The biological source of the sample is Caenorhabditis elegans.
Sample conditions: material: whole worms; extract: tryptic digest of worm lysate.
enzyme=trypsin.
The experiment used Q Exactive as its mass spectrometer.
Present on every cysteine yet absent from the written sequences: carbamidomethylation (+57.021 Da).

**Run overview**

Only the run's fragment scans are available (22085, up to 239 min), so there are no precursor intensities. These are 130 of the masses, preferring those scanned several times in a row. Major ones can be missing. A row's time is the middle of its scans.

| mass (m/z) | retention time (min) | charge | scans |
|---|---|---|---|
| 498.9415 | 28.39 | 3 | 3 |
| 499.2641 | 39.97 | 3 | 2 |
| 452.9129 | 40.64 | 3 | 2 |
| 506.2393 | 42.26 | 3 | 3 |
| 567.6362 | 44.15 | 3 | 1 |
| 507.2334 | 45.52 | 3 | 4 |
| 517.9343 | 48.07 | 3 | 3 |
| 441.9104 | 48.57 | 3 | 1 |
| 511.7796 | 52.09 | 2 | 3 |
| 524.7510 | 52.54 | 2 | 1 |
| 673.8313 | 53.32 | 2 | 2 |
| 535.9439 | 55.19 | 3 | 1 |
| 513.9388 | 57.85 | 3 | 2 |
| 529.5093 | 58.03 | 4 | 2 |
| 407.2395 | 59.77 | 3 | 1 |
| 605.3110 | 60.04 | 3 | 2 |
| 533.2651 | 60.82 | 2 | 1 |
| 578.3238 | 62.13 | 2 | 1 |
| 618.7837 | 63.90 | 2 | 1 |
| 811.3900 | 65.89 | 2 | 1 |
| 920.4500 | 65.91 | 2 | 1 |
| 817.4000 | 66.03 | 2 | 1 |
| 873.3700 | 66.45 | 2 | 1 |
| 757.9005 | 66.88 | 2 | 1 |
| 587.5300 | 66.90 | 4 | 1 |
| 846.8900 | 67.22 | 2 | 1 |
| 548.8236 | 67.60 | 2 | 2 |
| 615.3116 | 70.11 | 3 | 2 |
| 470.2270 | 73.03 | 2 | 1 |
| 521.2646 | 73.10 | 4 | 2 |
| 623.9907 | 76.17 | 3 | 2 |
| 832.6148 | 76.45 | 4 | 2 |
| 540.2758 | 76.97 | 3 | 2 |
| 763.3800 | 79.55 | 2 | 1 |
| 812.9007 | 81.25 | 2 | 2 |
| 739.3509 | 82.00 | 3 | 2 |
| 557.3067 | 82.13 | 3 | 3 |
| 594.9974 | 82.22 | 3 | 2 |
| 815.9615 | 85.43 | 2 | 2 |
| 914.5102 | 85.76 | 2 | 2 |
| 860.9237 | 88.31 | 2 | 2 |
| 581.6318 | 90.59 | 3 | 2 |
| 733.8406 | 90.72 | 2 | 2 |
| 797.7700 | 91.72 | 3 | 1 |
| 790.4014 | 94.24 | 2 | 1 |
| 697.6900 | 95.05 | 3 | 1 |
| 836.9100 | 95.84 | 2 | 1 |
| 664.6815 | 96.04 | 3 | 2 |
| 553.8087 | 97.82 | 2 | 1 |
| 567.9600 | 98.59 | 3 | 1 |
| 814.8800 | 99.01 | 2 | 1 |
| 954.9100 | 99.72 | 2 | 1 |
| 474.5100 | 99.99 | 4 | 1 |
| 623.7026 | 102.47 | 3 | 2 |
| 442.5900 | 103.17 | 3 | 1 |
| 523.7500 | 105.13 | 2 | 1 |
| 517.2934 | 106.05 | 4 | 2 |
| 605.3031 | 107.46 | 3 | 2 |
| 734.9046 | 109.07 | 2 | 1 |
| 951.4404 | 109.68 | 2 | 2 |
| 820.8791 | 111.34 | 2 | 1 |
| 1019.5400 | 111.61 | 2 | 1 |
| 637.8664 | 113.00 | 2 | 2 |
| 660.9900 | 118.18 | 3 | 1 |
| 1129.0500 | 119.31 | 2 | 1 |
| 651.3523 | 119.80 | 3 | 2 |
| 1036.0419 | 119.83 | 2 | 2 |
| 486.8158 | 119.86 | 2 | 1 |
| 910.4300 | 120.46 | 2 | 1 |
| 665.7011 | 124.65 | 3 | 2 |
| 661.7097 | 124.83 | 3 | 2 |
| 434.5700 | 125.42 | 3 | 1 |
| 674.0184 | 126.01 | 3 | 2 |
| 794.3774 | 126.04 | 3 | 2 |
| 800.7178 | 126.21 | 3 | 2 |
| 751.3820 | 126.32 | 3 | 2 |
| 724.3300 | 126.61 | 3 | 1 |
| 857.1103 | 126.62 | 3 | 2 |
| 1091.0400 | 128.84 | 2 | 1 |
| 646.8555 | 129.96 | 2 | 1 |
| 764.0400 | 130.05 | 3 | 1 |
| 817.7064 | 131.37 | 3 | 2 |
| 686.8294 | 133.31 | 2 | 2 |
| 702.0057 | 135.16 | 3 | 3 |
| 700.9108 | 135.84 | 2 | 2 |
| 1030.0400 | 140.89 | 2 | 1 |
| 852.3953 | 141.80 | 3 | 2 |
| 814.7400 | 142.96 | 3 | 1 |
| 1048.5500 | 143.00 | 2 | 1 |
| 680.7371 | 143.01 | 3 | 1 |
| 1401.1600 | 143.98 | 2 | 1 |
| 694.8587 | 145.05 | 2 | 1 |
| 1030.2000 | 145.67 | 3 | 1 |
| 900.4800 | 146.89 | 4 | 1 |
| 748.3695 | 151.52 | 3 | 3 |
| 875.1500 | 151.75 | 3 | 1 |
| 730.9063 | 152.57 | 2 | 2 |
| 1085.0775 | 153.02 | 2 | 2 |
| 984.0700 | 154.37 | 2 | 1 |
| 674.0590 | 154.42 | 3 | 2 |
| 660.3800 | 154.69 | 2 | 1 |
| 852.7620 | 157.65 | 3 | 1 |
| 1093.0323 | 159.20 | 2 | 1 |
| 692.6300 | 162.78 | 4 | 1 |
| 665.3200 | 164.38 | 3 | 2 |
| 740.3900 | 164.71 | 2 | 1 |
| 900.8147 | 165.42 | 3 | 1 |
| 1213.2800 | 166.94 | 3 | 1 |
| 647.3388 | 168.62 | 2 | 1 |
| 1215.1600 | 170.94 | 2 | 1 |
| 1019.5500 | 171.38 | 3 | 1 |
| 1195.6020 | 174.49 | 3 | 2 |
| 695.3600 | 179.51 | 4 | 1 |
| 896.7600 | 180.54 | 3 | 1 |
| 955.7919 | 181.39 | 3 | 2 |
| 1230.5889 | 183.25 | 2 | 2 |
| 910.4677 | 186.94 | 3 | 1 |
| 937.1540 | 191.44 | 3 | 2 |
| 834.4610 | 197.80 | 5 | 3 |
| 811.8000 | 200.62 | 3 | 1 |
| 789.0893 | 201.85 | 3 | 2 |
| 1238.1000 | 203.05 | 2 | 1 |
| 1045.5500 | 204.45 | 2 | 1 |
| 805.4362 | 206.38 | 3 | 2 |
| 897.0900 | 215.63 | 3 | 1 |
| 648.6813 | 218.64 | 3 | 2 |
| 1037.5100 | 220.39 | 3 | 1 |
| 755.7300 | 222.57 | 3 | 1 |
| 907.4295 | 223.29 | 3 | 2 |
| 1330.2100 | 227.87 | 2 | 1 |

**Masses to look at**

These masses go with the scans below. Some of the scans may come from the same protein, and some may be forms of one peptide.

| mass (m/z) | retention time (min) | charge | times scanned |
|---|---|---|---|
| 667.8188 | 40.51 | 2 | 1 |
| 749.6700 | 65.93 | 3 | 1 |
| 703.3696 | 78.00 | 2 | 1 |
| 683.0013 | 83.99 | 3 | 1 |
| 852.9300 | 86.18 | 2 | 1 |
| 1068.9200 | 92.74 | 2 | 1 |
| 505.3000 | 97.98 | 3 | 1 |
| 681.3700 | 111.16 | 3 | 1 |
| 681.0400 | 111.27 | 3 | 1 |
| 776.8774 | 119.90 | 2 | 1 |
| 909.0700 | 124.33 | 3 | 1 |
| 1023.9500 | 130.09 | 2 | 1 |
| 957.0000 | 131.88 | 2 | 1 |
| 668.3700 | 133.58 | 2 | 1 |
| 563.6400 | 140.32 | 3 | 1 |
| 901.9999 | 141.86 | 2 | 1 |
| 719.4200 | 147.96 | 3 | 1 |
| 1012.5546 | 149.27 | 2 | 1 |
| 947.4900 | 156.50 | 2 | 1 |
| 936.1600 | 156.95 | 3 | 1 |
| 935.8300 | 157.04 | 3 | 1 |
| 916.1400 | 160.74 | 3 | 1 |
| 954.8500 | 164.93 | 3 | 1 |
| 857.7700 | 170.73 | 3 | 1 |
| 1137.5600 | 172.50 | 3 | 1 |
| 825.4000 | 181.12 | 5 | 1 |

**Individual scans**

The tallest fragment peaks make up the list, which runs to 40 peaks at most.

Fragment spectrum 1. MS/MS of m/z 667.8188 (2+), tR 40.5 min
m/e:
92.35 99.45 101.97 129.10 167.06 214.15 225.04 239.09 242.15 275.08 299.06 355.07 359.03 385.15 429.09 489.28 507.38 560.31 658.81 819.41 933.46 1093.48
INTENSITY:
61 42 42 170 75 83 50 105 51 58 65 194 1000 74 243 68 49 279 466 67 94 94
Interpretation: QLCNCVAGTGVR (strong)
Protein: DB domain-containing protein (CELE_F55H12.4, P90889)
Peak identities: y5 (489.28), y6 (560.31), y8 (819.41), y9 (933.46), y10 (1093.48), b2 (242.15), b3-NH3 (385.15), a2 (214.15), prec-H2O 2+ (658.81)

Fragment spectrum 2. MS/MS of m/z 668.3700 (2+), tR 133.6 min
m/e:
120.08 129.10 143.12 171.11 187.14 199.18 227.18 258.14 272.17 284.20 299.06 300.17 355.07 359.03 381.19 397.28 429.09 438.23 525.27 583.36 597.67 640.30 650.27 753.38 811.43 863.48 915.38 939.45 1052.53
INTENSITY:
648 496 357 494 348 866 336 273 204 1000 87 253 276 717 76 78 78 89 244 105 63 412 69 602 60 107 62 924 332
Interpretation: GLIIWIDSYQK (very strong)
Protein: Yolk receptor RME-2 (Q9U4E4)
Peak identities: y3 (438.23), y4 (525.27), y5 (640.30), y6 (753.38), y7 (939.45), y8 (1052.53), b2 (171.11), b3 (284.20), b4 (397.28), b5 (583.36), y1-H2O (129.10), y2-NH3 (258.14), a2 (143.12), int(LI-CO) (199.18), int(LI) (227.18), int(IW-CO) (272.17), int(IW) (300.17)

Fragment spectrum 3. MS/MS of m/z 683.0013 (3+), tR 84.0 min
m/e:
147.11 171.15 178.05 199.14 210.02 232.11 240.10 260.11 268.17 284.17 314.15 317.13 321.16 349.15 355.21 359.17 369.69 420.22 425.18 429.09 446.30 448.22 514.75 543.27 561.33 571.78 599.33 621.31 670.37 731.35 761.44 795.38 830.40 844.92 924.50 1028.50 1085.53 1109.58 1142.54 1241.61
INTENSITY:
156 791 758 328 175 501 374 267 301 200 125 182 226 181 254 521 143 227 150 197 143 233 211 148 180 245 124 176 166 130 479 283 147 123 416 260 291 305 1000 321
Interpretation: VVCVGAGYVGGPTCAMIAHK (very strong)
Protein: UDP-glucose 6-dehydrogenase (sqv-4, Q19905)
Peak identities: y1 (147.11), y2 (284.17), y3 (355.21), y5 (599.33), y6 (670.37), y7 (830.40), y9 (1028.50), y9 2+ (514.75), y10 (1085.53), y10 2+ (543.27), y11 (1142.54), y11 2+ (571.78), y12 (1241.61), y12 2+ (621.31), y14 2+ (731.35), y16 2+ (795.38), y17 2+ (844.92), b2 (199.14), b3 (359.17), a2 (171.15), int(VC-CO) (232.11), int(VC) (260.11), int(CVG) (317.13), int(GAGY) (349.15)

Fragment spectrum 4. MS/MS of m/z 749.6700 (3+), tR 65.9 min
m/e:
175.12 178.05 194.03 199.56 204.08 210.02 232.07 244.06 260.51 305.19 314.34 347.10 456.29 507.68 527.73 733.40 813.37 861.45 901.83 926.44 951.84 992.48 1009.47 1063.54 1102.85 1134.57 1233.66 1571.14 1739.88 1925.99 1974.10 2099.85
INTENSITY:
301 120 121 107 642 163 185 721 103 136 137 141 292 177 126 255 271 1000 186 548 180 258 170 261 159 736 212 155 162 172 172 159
Interpretation: CADQCQNHVAAMGANYPALR (very strong)
Protein: DB domain-containing protein (CELE_F55H12.4, P90889)
Peak identities: y1 (175.12), y4 (456.29), y6 (733.40), y8 (861.45), y9 (992.48), y10 (1063.54), y11 (1134.57), y12 (1233.66), b2 (232.07), b3 (347.10), b8 2+ (507.68), a2 (204.08)

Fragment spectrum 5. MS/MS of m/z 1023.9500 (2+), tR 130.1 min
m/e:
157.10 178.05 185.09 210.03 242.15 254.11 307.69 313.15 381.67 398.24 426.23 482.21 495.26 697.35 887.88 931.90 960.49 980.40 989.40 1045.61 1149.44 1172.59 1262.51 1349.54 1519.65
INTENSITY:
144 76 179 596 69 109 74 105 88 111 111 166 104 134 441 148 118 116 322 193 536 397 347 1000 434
Interpretation: SPSPSAGISICTMSGMFCR as its M+1 isotope (strong)
Protein: Yolk receptor RME-2 (Q9U4E4)
Peak identities: y3 (482.21), y8 (989.40), y9 (1149.44), y10 (1262.51), y11 (1349.54), y13 (1519.65), y16 2+ (887.88), b2 (185.09), b8 (697.35), b3-H2O (254.11), a2 (157.10), int(AGI) (242.15), int(PSAG) (313.15), int(PSAGI) (426.23)

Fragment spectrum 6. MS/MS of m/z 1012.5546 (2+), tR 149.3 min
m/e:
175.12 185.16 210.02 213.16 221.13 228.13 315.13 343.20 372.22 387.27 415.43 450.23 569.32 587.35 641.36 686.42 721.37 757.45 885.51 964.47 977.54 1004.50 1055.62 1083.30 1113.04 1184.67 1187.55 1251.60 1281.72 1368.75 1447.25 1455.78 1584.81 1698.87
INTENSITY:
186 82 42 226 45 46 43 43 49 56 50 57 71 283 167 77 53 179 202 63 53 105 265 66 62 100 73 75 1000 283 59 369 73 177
Interpretation: VLIGGESSPEGLQAVAELVR (very strong)
Protein: UDP-glucose 6-dehydrogenase (sqv-4, Q19905)
Peak identities: y1 (175.12), y3 (387.27), y5 (587.35), y6 (686.42), y7 (757.45), y8 (885.51), y10 (1055.62), y11 (1184.67), y12 (1281.72), y12 2+ (641.36), y13 (1368.75), y14 (1455.78), y15 (1584.81), y17 (1698.87), b2 (213.16), b6 (569.32), a2 (185.16), int(IGG) (228.13)

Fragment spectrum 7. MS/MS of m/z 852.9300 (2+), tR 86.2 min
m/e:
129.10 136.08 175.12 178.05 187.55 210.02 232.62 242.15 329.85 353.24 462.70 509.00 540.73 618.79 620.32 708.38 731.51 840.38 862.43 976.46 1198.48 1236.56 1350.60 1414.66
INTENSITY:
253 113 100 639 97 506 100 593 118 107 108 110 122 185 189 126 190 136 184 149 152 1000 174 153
Interpretation: IQINPYNNQPFSNR (very strong)
Protein: Pre-mRNA-splicing factor ATP-dependent RNA helicase ddx-15 (ddx-15, Q20875)
Peak identities: y1 (175.12), y5 (620.32), y7 (862.43), y8 (976.46), y10 (1236.56), y10 2+ (618.79), y11 (1350.60), b2 (242.15), imm. Y (136.08)

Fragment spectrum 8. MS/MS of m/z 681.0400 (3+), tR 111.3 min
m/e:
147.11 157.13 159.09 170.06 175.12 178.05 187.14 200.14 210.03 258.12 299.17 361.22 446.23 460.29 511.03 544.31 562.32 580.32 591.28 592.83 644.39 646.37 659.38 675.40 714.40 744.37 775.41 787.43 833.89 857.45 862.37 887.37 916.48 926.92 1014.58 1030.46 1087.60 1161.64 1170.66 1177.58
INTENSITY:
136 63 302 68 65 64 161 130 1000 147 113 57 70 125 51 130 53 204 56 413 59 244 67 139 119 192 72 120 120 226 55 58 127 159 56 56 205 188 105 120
Interpretation: KLGCGLDLPPDSILVQSTK (strong)
Protein: DB domain-containing protein (CELE_F55H12.4, P90889)
Peak identities: y1 (147.11), y5 (562.32), y6 (675.40), y10 (1087.60), y10 2+ (544.31), y11 2+ (592.83), b7 (744.37), b8 (857.45), y3-H2O 2+ (159.09)

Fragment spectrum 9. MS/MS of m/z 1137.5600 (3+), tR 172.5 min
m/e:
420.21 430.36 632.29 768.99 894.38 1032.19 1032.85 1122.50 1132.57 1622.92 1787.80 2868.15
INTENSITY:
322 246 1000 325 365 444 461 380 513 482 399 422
Interpretation: TVTDVRPEWLLQIAPQYYDLDN[+0.9840]FPDGDTK (weak); alternatively TVTDVRPEWLLQIAPQYYDLDNFPDGDTK as its M+1 isotope (very weak)
The extra dalton could be deamidation or an isotope peak.
Protein: Pre-mRNA-splicing factor ATP-dependent RNA helicase ddx-15 (ddx-15, Q20875), if the peptide is right
Peak identities (first sequence): y4 (420.21), y6 (632.29), y8 (894.38), y10 (1122.50), b14 (1622.92)

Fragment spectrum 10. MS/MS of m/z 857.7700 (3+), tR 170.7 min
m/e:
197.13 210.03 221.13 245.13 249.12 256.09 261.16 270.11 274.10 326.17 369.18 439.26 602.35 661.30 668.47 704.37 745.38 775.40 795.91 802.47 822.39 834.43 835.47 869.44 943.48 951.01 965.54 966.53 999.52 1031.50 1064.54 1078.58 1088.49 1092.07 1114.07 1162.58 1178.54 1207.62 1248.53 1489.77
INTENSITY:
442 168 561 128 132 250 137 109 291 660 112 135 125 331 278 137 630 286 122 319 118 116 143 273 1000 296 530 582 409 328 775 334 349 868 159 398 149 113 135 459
Interpretation: TFPVEIFFTPNAEKDYLEAAIR (strong)
Protein: Pre-mRNA-splicing factor ATP-dependent RNA helicase ddx-15 (ddx-15, Q20875)
Peak identities: y7 (835.47), y9 (1078.58), y10 (1207.62), y13 (1489.77), y13 2+ (745.38), y14 2+ (795.91), y15 2+ (869.44), y17 2+ (999.52), b2 (249.12), b7 (834.43), b9-H2O (1064.54), a2 (221.13), int(PVE) (326.17), int(PVEI) (439.26)

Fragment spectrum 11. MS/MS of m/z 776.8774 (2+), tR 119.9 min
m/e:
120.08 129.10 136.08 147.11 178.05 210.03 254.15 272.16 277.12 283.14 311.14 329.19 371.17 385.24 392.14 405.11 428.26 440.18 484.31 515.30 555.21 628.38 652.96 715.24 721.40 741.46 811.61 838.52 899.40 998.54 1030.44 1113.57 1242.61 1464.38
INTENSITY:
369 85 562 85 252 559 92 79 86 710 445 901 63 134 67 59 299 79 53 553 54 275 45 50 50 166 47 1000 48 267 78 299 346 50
Interpretation: YFEDCPLLSVPGR (very strong)
Protein: Pre-mRNA-splicing factor ATP-dependent RNA helicase ddx-15 (ddx-15, Q20875)
Peak identities: y3 (329.19), y4 (428.26), y5 (515.30), y6 (628.38), y7 (741.46), y8 (838.52), y9 (998.54), y10 (1113.57), y11 (1242.61), b2 (311.14), b3 (440.18), b4 (555.21), b5 (715.24), a2 (283.14), int(VPG) (254.15), int(FE) (277.12), int(CPL) (371.17), int(FED) (392.14), int(EDC) (405.11), imm. F (120.08), imm. Y (136.08)

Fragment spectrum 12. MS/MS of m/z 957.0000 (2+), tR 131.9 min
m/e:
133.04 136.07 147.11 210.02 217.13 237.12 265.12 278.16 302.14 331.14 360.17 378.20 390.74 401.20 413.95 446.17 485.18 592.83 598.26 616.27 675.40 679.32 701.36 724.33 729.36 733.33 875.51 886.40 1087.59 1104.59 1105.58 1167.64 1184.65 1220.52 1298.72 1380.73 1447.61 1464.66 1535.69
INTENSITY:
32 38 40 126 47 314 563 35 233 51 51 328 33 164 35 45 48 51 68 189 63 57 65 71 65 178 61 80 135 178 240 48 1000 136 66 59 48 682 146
Relative to scan 8, this peptide measures about 128.11 Da lighter. Recurring here: that scan's y1, y6, y10 and y11 2+. Shifted by that mass: scan 8's b7 to 616.27 (b6 here).
Interpretation: LGCGLDLPPDSILVQSTK (strong)
Protein: DB domain-containing protein (CELE_F55H12.4, P90889)
Peak identities: y1 (147.11), y6 (675.40), y8 (875.51), y10 (1087.59), y11 (1184.65), y11 2+ (592.83), b3 (331.14), b6 (616.27), b7 (729.36), y11-NH3 (1167.64), b6-H2O (598.26), a7 (701.36), imm. C(cam) (133.04)

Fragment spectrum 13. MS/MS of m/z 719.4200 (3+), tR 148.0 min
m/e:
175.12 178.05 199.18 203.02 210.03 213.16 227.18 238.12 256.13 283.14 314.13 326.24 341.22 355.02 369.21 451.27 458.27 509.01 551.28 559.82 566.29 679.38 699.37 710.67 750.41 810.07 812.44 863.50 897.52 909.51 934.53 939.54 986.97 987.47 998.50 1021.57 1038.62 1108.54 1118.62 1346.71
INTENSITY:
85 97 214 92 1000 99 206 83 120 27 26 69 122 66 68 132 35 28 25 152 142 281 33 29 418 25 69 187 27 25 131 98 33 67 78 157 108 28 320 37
Interpretation: ILLDNKLEVPSALAIDYIR (very strong)
Protein: Yolk receptor RME-2 (Q9U4E4)
Peak identities: y1 (175.12), y3 (451.27), y4 (566.29), y5 (679.38), y6 (750.41), y7 (863.50), y8 (934.53), y9 (1021.57), y10 (1118.62), y10 2+ (559.82), b2 (227.18), b8 (939.54), b9 (1038.62), a2 (199.18), int(PSA-H2O) (238.12), int(PSA) (256.13), int(PSAL) (369.21)

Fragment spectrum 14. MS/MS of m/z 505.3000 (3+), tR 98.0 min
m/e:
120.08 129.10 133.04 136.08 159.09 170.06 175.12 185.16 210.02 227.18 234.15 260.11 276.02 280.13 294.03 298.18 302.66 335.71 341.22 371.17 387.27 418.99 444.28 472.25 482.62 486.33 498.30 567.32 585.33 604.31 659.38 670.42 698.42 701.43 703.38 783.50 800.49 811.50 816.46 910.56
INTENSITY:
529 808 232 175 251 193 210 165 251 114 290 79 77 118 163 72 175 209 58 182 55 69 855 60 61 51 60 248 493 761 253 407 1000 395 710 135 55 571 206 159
Interpretation: IRVESLLVCPISK (very strong)
Protein: Pre-mRNA-splicing factor ATP-dependent RNA helicase ddx-15 (ddx-15, Q20875)
Peak identities: y2 (234.15), y4 (444.28), y5 (604.31), y5 2+ (302.66), y6 (703.38), y7 (816.46), b4 (498.30), b5 (585.33), b6 (698.42), b7 (811.50), b8 (910.56), y1-H2O (129.10), b5-H2O (567.32), a6 (670.42), int(LL) (227.18), int(VC) (260.11), int(PIS) (298.18), int(CPI) (371.17), int(RVES) (472.25), imm. C(cam) (133.04)

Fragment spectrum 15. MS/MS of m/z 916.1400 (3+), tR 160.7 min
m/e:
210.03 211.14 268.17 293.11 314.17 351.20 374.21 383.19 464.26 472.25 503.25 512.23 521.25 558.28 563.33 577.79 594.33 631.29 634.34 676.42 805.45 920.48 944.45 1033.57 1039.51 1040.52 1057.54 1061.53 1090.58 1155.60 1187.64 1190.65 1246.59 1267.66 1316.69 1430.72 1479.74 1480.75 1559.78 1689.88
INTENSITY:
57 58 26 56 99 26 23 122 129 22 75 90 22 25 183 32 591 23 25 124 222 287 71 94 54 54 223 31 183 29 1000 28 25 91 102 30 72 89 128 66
Interpretation: IAEWNSDKLPIYEPGLDEIVFAAR (very strong)
Protein: UDP-glucose 6-dehydrogenase (sqv-4, Q19905)
Peak identities: y4 (464.26), y5 (563.33), y6 (676.42), y7 (805.45), y8 (920.48), y9 (1033.57), y10 (1090.58), y11 (1187.64), y11 2+ (594.33), y12 (1316.69), y13 (1479.74), y15 (1689.88), b3 (314.17), b8 (944.45), b9 (1057.54), b10 2+ (577.79), b11 (1267.66), b11 2+ (634.34), b12 (1430.72), b13 (1559.78), b9-H2O (1039.51), b9-NH3 (1040.52), int(LP) (211.14), int(PGL) (268.17), int(YE) (293.11), int(PIY) (374.21), int(PGLD) (383.19), int(PIYE) (503.25), int(PGLDE) (512.23), y13 M+1 (1480.75)

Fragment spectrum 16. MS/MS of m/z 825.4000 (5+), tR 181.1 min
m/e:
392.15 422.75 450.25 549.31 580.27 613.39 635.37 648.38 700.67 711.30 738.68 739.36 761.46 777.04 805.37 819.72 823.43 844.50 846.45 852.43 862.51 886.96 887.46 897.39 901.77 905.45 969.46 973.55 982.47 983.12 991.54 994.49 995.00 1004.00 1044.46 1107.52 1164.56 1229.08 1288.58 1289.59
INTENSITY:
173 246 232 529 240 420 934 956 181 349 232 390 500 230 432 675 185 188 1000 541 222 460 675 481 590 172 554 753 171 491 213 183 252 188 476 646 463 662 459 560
Interpretation: GAHAIVVLTEWDEFVELNYSQIHNDMQHPAAIFDGR (strong)
Protein: UDP-glucose 6-dehydrogenase (sqv-4, Q19905)
Peak identities: y8 (846.45), y18 3+ (700.67), y19 2+ (1107.52), y19 3+ (738.68), b5 (450.25), b6 (549.31), b7 (648.38), b8 (761.46), b9 (862.51), b10 (991.54), b9-H2O (844.50), b9-H2O 2+ (422.75), b10-H2O (973.55), b18-NH3 2+ (1004.00), int(DEF) (392.15)

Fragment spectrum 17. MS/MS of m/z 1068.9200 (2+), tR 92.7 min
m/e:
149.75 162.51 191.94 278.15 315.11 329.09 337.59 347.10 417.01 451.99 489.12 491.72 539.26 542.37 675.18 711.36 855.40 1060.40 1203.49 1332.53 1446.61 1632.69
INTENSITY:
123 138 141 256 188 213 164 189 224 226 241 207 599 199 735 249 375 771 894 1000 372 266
Interpretation: QCGCGEIEGCMGSATGGFMK (strong)
Protein: DB domain-containing protein (CELE_F55H12.4, P90889)
Peak identities: y2 (278.15), y5 (539.26), y7 (711.36), y9 (855.40), y12 (1203.49), y13 (1332.53), b3-NH3 (329.09), b4-NH3 (489.12), b6-NH3 (675.18), prec-NH3 2+ (1060.40), int(CGE) (347.10)

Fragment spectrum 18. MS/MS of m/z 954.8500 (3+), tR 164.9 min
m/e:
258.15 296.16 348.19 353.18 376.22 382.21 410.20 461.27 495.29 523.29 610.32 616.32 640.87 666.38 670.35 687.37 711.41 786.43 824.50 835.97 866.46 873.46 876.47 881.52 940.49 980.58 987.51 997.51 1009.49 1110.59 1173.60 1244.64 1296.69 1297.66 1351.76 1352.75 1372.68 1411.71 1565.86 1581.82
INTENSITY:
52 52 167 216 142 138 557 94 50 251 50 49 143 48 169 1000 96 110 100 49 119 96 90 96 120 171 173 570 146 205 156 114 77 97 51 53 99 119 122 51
Interpretation: VLRENVIGVSNVAVDWIGGNVFFTQK as its M+1 isotope (very strong)
Protein: Yolk receptor RME-2 (Q9U4E4)
Peak identities: y3 (376.22), y4 (523.29), y5 (670.35), y8 (940.49), y9 (997.51), y10 (1110.59), y11 (1296.69), y12 (1411.71), y14 (1581.82), b6 (711.41), b7 (824.50), b8 (881.52), b9 (980.58), b12 2+ (640.87), b13 (1351.76), b15 (1565.86), b16 2+ (876.47), y2-NH3 (258.15), y22-H2O 2+ (1173.60), b13 M+1 (1352.75)

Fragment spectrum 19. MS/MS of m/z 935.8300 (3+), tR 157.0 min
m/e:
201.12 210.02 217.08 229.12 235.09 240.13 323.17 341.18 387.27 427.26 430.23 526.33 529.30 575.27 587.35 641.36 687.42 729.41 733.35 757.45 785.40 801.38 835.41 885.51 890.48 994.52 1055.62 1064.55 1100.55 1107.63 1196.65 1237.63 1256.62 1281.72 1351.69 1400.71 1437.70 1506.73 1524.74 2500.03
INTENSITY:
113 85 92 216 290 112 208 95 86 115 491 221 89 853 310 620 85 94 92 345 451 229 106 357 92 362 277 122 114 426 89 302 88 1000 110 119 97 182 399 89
Relative to scan 6, this peptide measures about 781.37 Da heavier. The peaks in common include scan 6's y3, y5, y7, y8, y10, y12 and y12 2+. Moved by the same mass: scan 6's b2 to 994.52 (b9 here).
Interpretation: DLANPDRVLIGGESSPEGLQAVAELVR (strong)
Protein: UDP-glucose 6-dehydrogenase (sqv-4, Q19905)
Peak identities: y3 (387.27), y5 (587.35), y7 (757.45), y8 (885.51), y10 (1055.62), y12 (1281.72), y12 2+ (641.36), y23 2+ (1196.65), b2 (229.12), b9 (994.52), b10 (1107.63), b14 (1437.70), b15 (1524.74), y13-NH3 (1351.69), b15-H2O (1506.73), a2 (201.12), int(ES) (217.08)

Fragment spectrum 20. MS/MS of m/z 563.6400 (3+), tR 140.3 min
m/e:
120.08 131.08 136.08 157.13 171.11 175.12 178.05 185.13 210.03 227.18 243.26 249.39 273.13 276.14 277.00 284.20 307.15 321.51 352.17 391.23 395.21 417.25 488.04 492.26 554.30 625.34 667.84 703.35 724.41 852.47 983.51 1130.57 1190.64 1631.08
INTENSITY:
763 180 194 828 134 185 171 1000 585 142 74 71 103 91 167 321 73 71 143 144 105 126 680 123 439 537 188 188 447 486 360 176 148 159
Interpretation: ALVAGFFMQVAHLER (strong)
Protein: Pre-mRNA-splicing factor ATP-dependent RNA helicase ddx-15 (ddx-15, Q20875)
Peak identities: y1 (175.12), y3 (417.25), y4 (554.30), y5 (625.34), y6 (724.41), y7 (852.47), y8 (983.51), y8 2+ (492.26), y9 (1130.57), y11 2+ (667.84), y12 2+ (703.35), b2 (185.13), b3 (284.20), a2 (157.13), int(VA) (171.11), int(AGF) (276.14), int(GFF) (352.17), imm. F (120.08)

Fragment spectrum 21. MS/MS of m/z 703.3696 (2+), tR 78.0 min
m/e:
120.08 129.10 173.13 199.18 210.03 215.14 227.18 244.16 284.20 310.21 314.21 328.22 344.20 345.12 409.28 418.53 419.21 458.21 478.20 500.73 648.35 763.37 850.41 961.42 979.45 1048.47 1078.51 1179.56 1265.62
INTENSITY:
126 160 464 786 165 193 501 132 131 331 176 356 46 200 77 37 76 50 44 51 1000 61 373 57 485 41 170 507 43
Interpretation: LITVESDPYAAAR (very strong)
Protein: UDP-glucose 6-dehydrogenase (sqv-4, Q19905)
Peak identities: y6 (648.35), y7 (763.37), y8 (850.41), y9 (979.45), y10 (1078.51), y11 (1179.56), b2 (227.18), b3 (328.22), b3-H2O (310.21), b4-H2O (409.28), a2 (199.18), int(IT) (215.14), int(ITV) (314.21)

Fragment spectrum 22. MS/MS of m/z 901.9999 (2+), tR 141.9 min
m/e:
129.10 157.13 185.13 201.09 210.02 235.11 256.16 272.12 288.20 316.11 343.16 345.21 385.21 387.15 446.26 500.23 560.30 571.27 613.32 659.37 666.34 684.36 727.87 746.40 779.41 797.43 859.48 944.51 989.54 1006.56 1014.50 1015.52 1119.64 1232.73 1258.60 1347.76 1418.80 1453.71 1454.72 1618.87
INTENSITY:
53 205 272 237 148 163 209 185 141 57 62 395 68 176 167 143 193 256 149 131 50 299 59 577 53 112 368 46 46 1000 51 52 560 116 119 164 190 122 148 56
Interpretation: AIAEADLIFISVNTPTK (very strong)
Protein: UDP-glucose 6-dehydrogenase (sqv-4, Q19905)
Peak identities: y3 (345.21), y4 (446.26), y5 (560.30), y6 (659.37), y7 (746.40), y8 (859.48), y9 (1006.56), y10 (1119.64), y11 (1232.73), y12 (1347.76), y13 (1418.80), y15 (1618.87), b2 (185.13), b3 (256.16), b4 (385.21), b6 (571.27), b7 (684.36), b8 (797.43), b9 (944.51), y1-H2O (129.10), b7-H2O (666.34), a2 (157.13), int(AE) (201.09), int(AEA) (272.12), int(EAD) (316.11), int(AEAD) (387.15)

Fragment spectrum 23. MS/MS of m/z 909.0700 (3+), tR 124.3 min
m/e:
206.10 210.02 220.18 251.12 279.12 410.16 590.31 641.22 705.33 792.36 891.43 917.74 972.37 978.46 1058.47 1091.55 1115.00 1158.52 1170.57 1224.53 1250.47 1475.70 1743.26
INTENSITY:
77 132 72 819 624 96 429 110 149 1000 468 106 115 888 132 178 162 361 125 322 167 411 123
Interpretation: MFMSISDEHGDPTGELSVSDNGLMR (strong)
Protein: Yolk receptor RME-2 (Q9U4E4)
Peak identities: y5 (590.31), y6 (705.33), y7 (792.36), y8 (891.43), y9 (978.46), y10 (1091.55), y14 (1475.70), y20 2+ (1058.47), y21 2+ (1115.00), y22 2+ (1158.52), b2 (279.12), b3 (410.16), b11 (1250.47), a2 (251.12)

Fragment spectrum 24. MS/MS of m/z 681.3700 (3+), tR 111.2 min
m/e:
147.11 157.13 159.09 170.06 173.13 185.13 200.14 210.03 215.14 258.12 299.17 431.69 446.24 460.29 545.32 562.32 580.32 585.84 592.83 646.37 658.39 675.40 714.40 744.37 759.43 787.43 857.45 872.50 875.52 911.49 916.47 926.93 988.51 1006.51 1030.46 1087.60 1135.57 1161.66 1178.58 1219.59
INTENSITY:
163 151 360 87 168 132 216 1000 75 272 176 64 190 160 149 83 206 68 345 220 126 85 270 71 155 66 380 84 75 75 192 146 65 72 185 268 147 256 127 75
Interpretation: KLGCGLDLPPDSILVQSTK as its M+1 isotope (strong)
Protein: DB domain-containing protein (CELE_F55H12.4, P90889)
Peak identities: y1 (147.11), y5 (562.32), y6 (675.40), y8 (875.52), y10 (1087.60), y11 2+ (592.83), b7 (744.37), b8 (857.45), y3-H2O 2+ (159.09), y6-NH3 (658.39)

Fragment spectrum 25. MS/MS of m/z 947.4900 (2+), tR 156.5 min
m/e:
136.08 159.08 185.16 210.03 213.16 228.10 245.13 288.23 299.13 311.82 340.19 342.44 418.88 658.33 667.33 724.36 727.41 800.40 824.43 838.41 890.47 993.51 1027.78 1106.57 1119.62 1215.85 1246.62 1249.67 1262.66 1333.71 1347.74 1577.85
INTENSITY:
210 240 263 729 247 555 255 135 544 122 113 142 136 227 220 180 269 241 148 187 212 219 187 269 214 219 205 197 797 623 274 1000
Interpretation: SASAPFAGVIRFENDSLL (strong)
Protein: Yolk receptor RME-2 (Q9U4E4)
Peak identities: y8 (993.51), y9 (1106.57), y11 (1262.66), y14 (1577.85), b2 (159.08), b13 (1333.71), b14 2+ (724.36), b3-H2O (228.10), b4-H2O (299.13), b13-H2O 2+ (658.33), int(VI-CO) (185.16), int(VI) (213.16), int(PF) (245.13)

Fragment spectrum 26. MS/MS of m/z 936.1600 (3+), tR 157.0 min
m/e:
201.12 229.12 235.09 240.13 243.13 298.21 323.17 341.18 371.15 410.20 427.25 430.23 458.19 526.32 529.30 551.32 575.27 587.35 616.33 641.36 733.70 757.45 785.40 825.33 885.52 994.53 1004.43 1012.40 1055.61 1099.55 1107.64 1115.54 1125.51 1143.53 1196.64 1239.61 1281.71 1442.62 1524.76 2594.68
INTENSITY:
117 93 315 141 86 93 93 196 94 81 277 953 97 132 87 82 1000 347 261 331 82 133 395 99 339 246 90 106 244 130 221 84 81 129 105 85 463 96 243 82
Interpretation: DLANPDRVLIGGESSPEGLQAVAELVR as its M+1 isotope (strong)
Protein: UDP-glucose 6-dehydrogenase (sqv-4, Q19905)
Peak identities: y5 (587.35), y7 (757.45), y8 (885.52), y10 (1055.61), y12 (1281.71), y12 2+ (641.36), y23 2+ (1196.64), b2 (229.12), b9 (994.53), b10 (1107.64), b15 (1524.76), a2 (201.12)

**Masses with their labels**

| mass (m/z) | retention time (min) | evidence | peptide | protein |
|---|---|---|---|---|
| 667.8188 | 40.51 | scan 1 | QLCNCVAGTGVR | DB domain-containing protein (P90889) |
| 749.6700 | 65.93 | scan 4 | CADQCQNHVAAMGANYPALR | DB domain-containing protein (P90889) |
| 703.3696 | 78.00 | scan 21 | LITVESDPYAAAR | sqv-4 |
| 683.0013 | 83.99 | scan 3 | VVCVGAGYVGGPTCAMIAHK | sqv-4 |
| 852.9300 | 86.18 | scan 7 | IQINPYNNQPFSNR | ddx-15 |
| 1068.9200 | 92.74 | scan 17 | QCGCGEIEGCMGSATGGFMK | DB domain-containing protein (P90889) |
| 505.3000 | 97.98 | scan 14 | IRVESLLVCPISK | ddx-15 |
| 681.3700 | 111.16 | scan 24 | KLGCGLDLPPDSILVQSTK as its M+1 isotope | DB domain-containing protein (P90889) |
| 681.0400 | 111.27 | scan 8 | KLGCGLDLPPDSILVQSTK | DB domain-containing protein (P90889) |
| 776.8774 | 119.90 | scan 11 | YFEDCPLLSVPGR | ddx-15 |
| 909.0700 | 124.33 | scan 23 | MFMSISDEHGDPTGELSVSDNGLMR | Yolk receptor RME-2 (Q9U4E4) |
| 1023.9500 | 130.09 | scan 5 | SPSPSAGISICTMSGMFCR as its M+1 isotope | Yolk receptor RME-2 (Q9U4E4) |
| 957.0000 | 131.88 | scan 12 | LGCGLDLPPDSILVQSTK | DB domain-containing protein (P90889) |
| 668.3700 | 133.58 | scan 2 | GLIIWIDSYQK | Yolk receptor RME-2 (Q9U4E4) |
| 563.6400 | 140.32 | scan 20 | ALVAGFFMQVAHLER | ddx-15 |
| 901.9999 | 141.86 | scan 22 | AIAEADLIFISVNTPTK | sqv-4 |
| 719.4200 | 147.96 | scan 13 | ILLDNKLEVPSALAIDYIR | Yolk receptor RME-2 (Q9U4E4) |
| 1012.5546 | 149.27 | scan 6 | VLIGGESSPEGLQAVAELVR | sqv-4 |
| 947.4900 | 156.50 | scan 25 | SASAPFAGVIRFENDSLL | Yolk receptor RME-2 (Q9U4E4) |
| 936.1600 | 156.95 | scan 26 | DLANPDRVLIGGESSPEGLQAVAELVR as its M+1 isotope | sqv-4 |
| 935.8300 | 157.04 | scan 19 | DLANPDRVLIGGESSPEGLQAVAELVR | sqv-4 |
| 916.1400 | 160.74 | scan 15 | IAEWNSDKLPIYEPGLDEIVFAAR | sqv-4 |
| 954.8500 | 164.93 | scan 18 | VLRENVIGVSNVAVDWIGGNVFFTQK as its M+1 isotope | Yolk receptor RME-2 (Q9U4E4) |
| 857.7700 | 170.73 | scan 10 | TFPVEIFFTPNAEKDYLEAAIR | ddx-15 |
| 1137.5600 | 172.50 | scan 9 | TVTDVRPEWLLQIAPQYYDLDN[+0.9840]FPDGDTK (only a guess) | ddx-15, if the peptide is right |
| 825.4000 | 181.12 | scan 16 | GAHAIVVLTEWDEFVELNYSQIHNDMQHPAAIFDGR | sqv-4 |

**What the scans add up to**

- Scans 1, 4, 8, 12, 17 and 24: 5 peptides of DB domain-containing protein (CELE_F55H12.4, P90889). These scans cover residues 22-61, 152-170 and 185-196 of its 208 residues.
- Scans 2, 5, 13, 18, 23 and 25: 6 peptides of Yolk receptor RME-2 (Q9U4E4). These scans cover residues 436-505, 527-537, 553-571 and 908-925 of its 925 residues.
- Scans 3, 6, 15, 16, 19, 21, 22 and 26: 7 peptides of UDP-glucose 6-dehydrogenase (sqv-4, Q19905). These scans cover residues 12-31, 47-70, 83-99, 178-204 and 399-447 of its 481 residues.
- Scans 7, 10, 11, 14 and 20: 5 peptides of Pre-mRNA-splicing factor ATP-dependent RNA helicase ddx-15 (ddx-15, Q20875). These scans cover residues 52-65, 247-281, 395-407 and 636-650 of its 739 residues. Scan 9 may belong here too.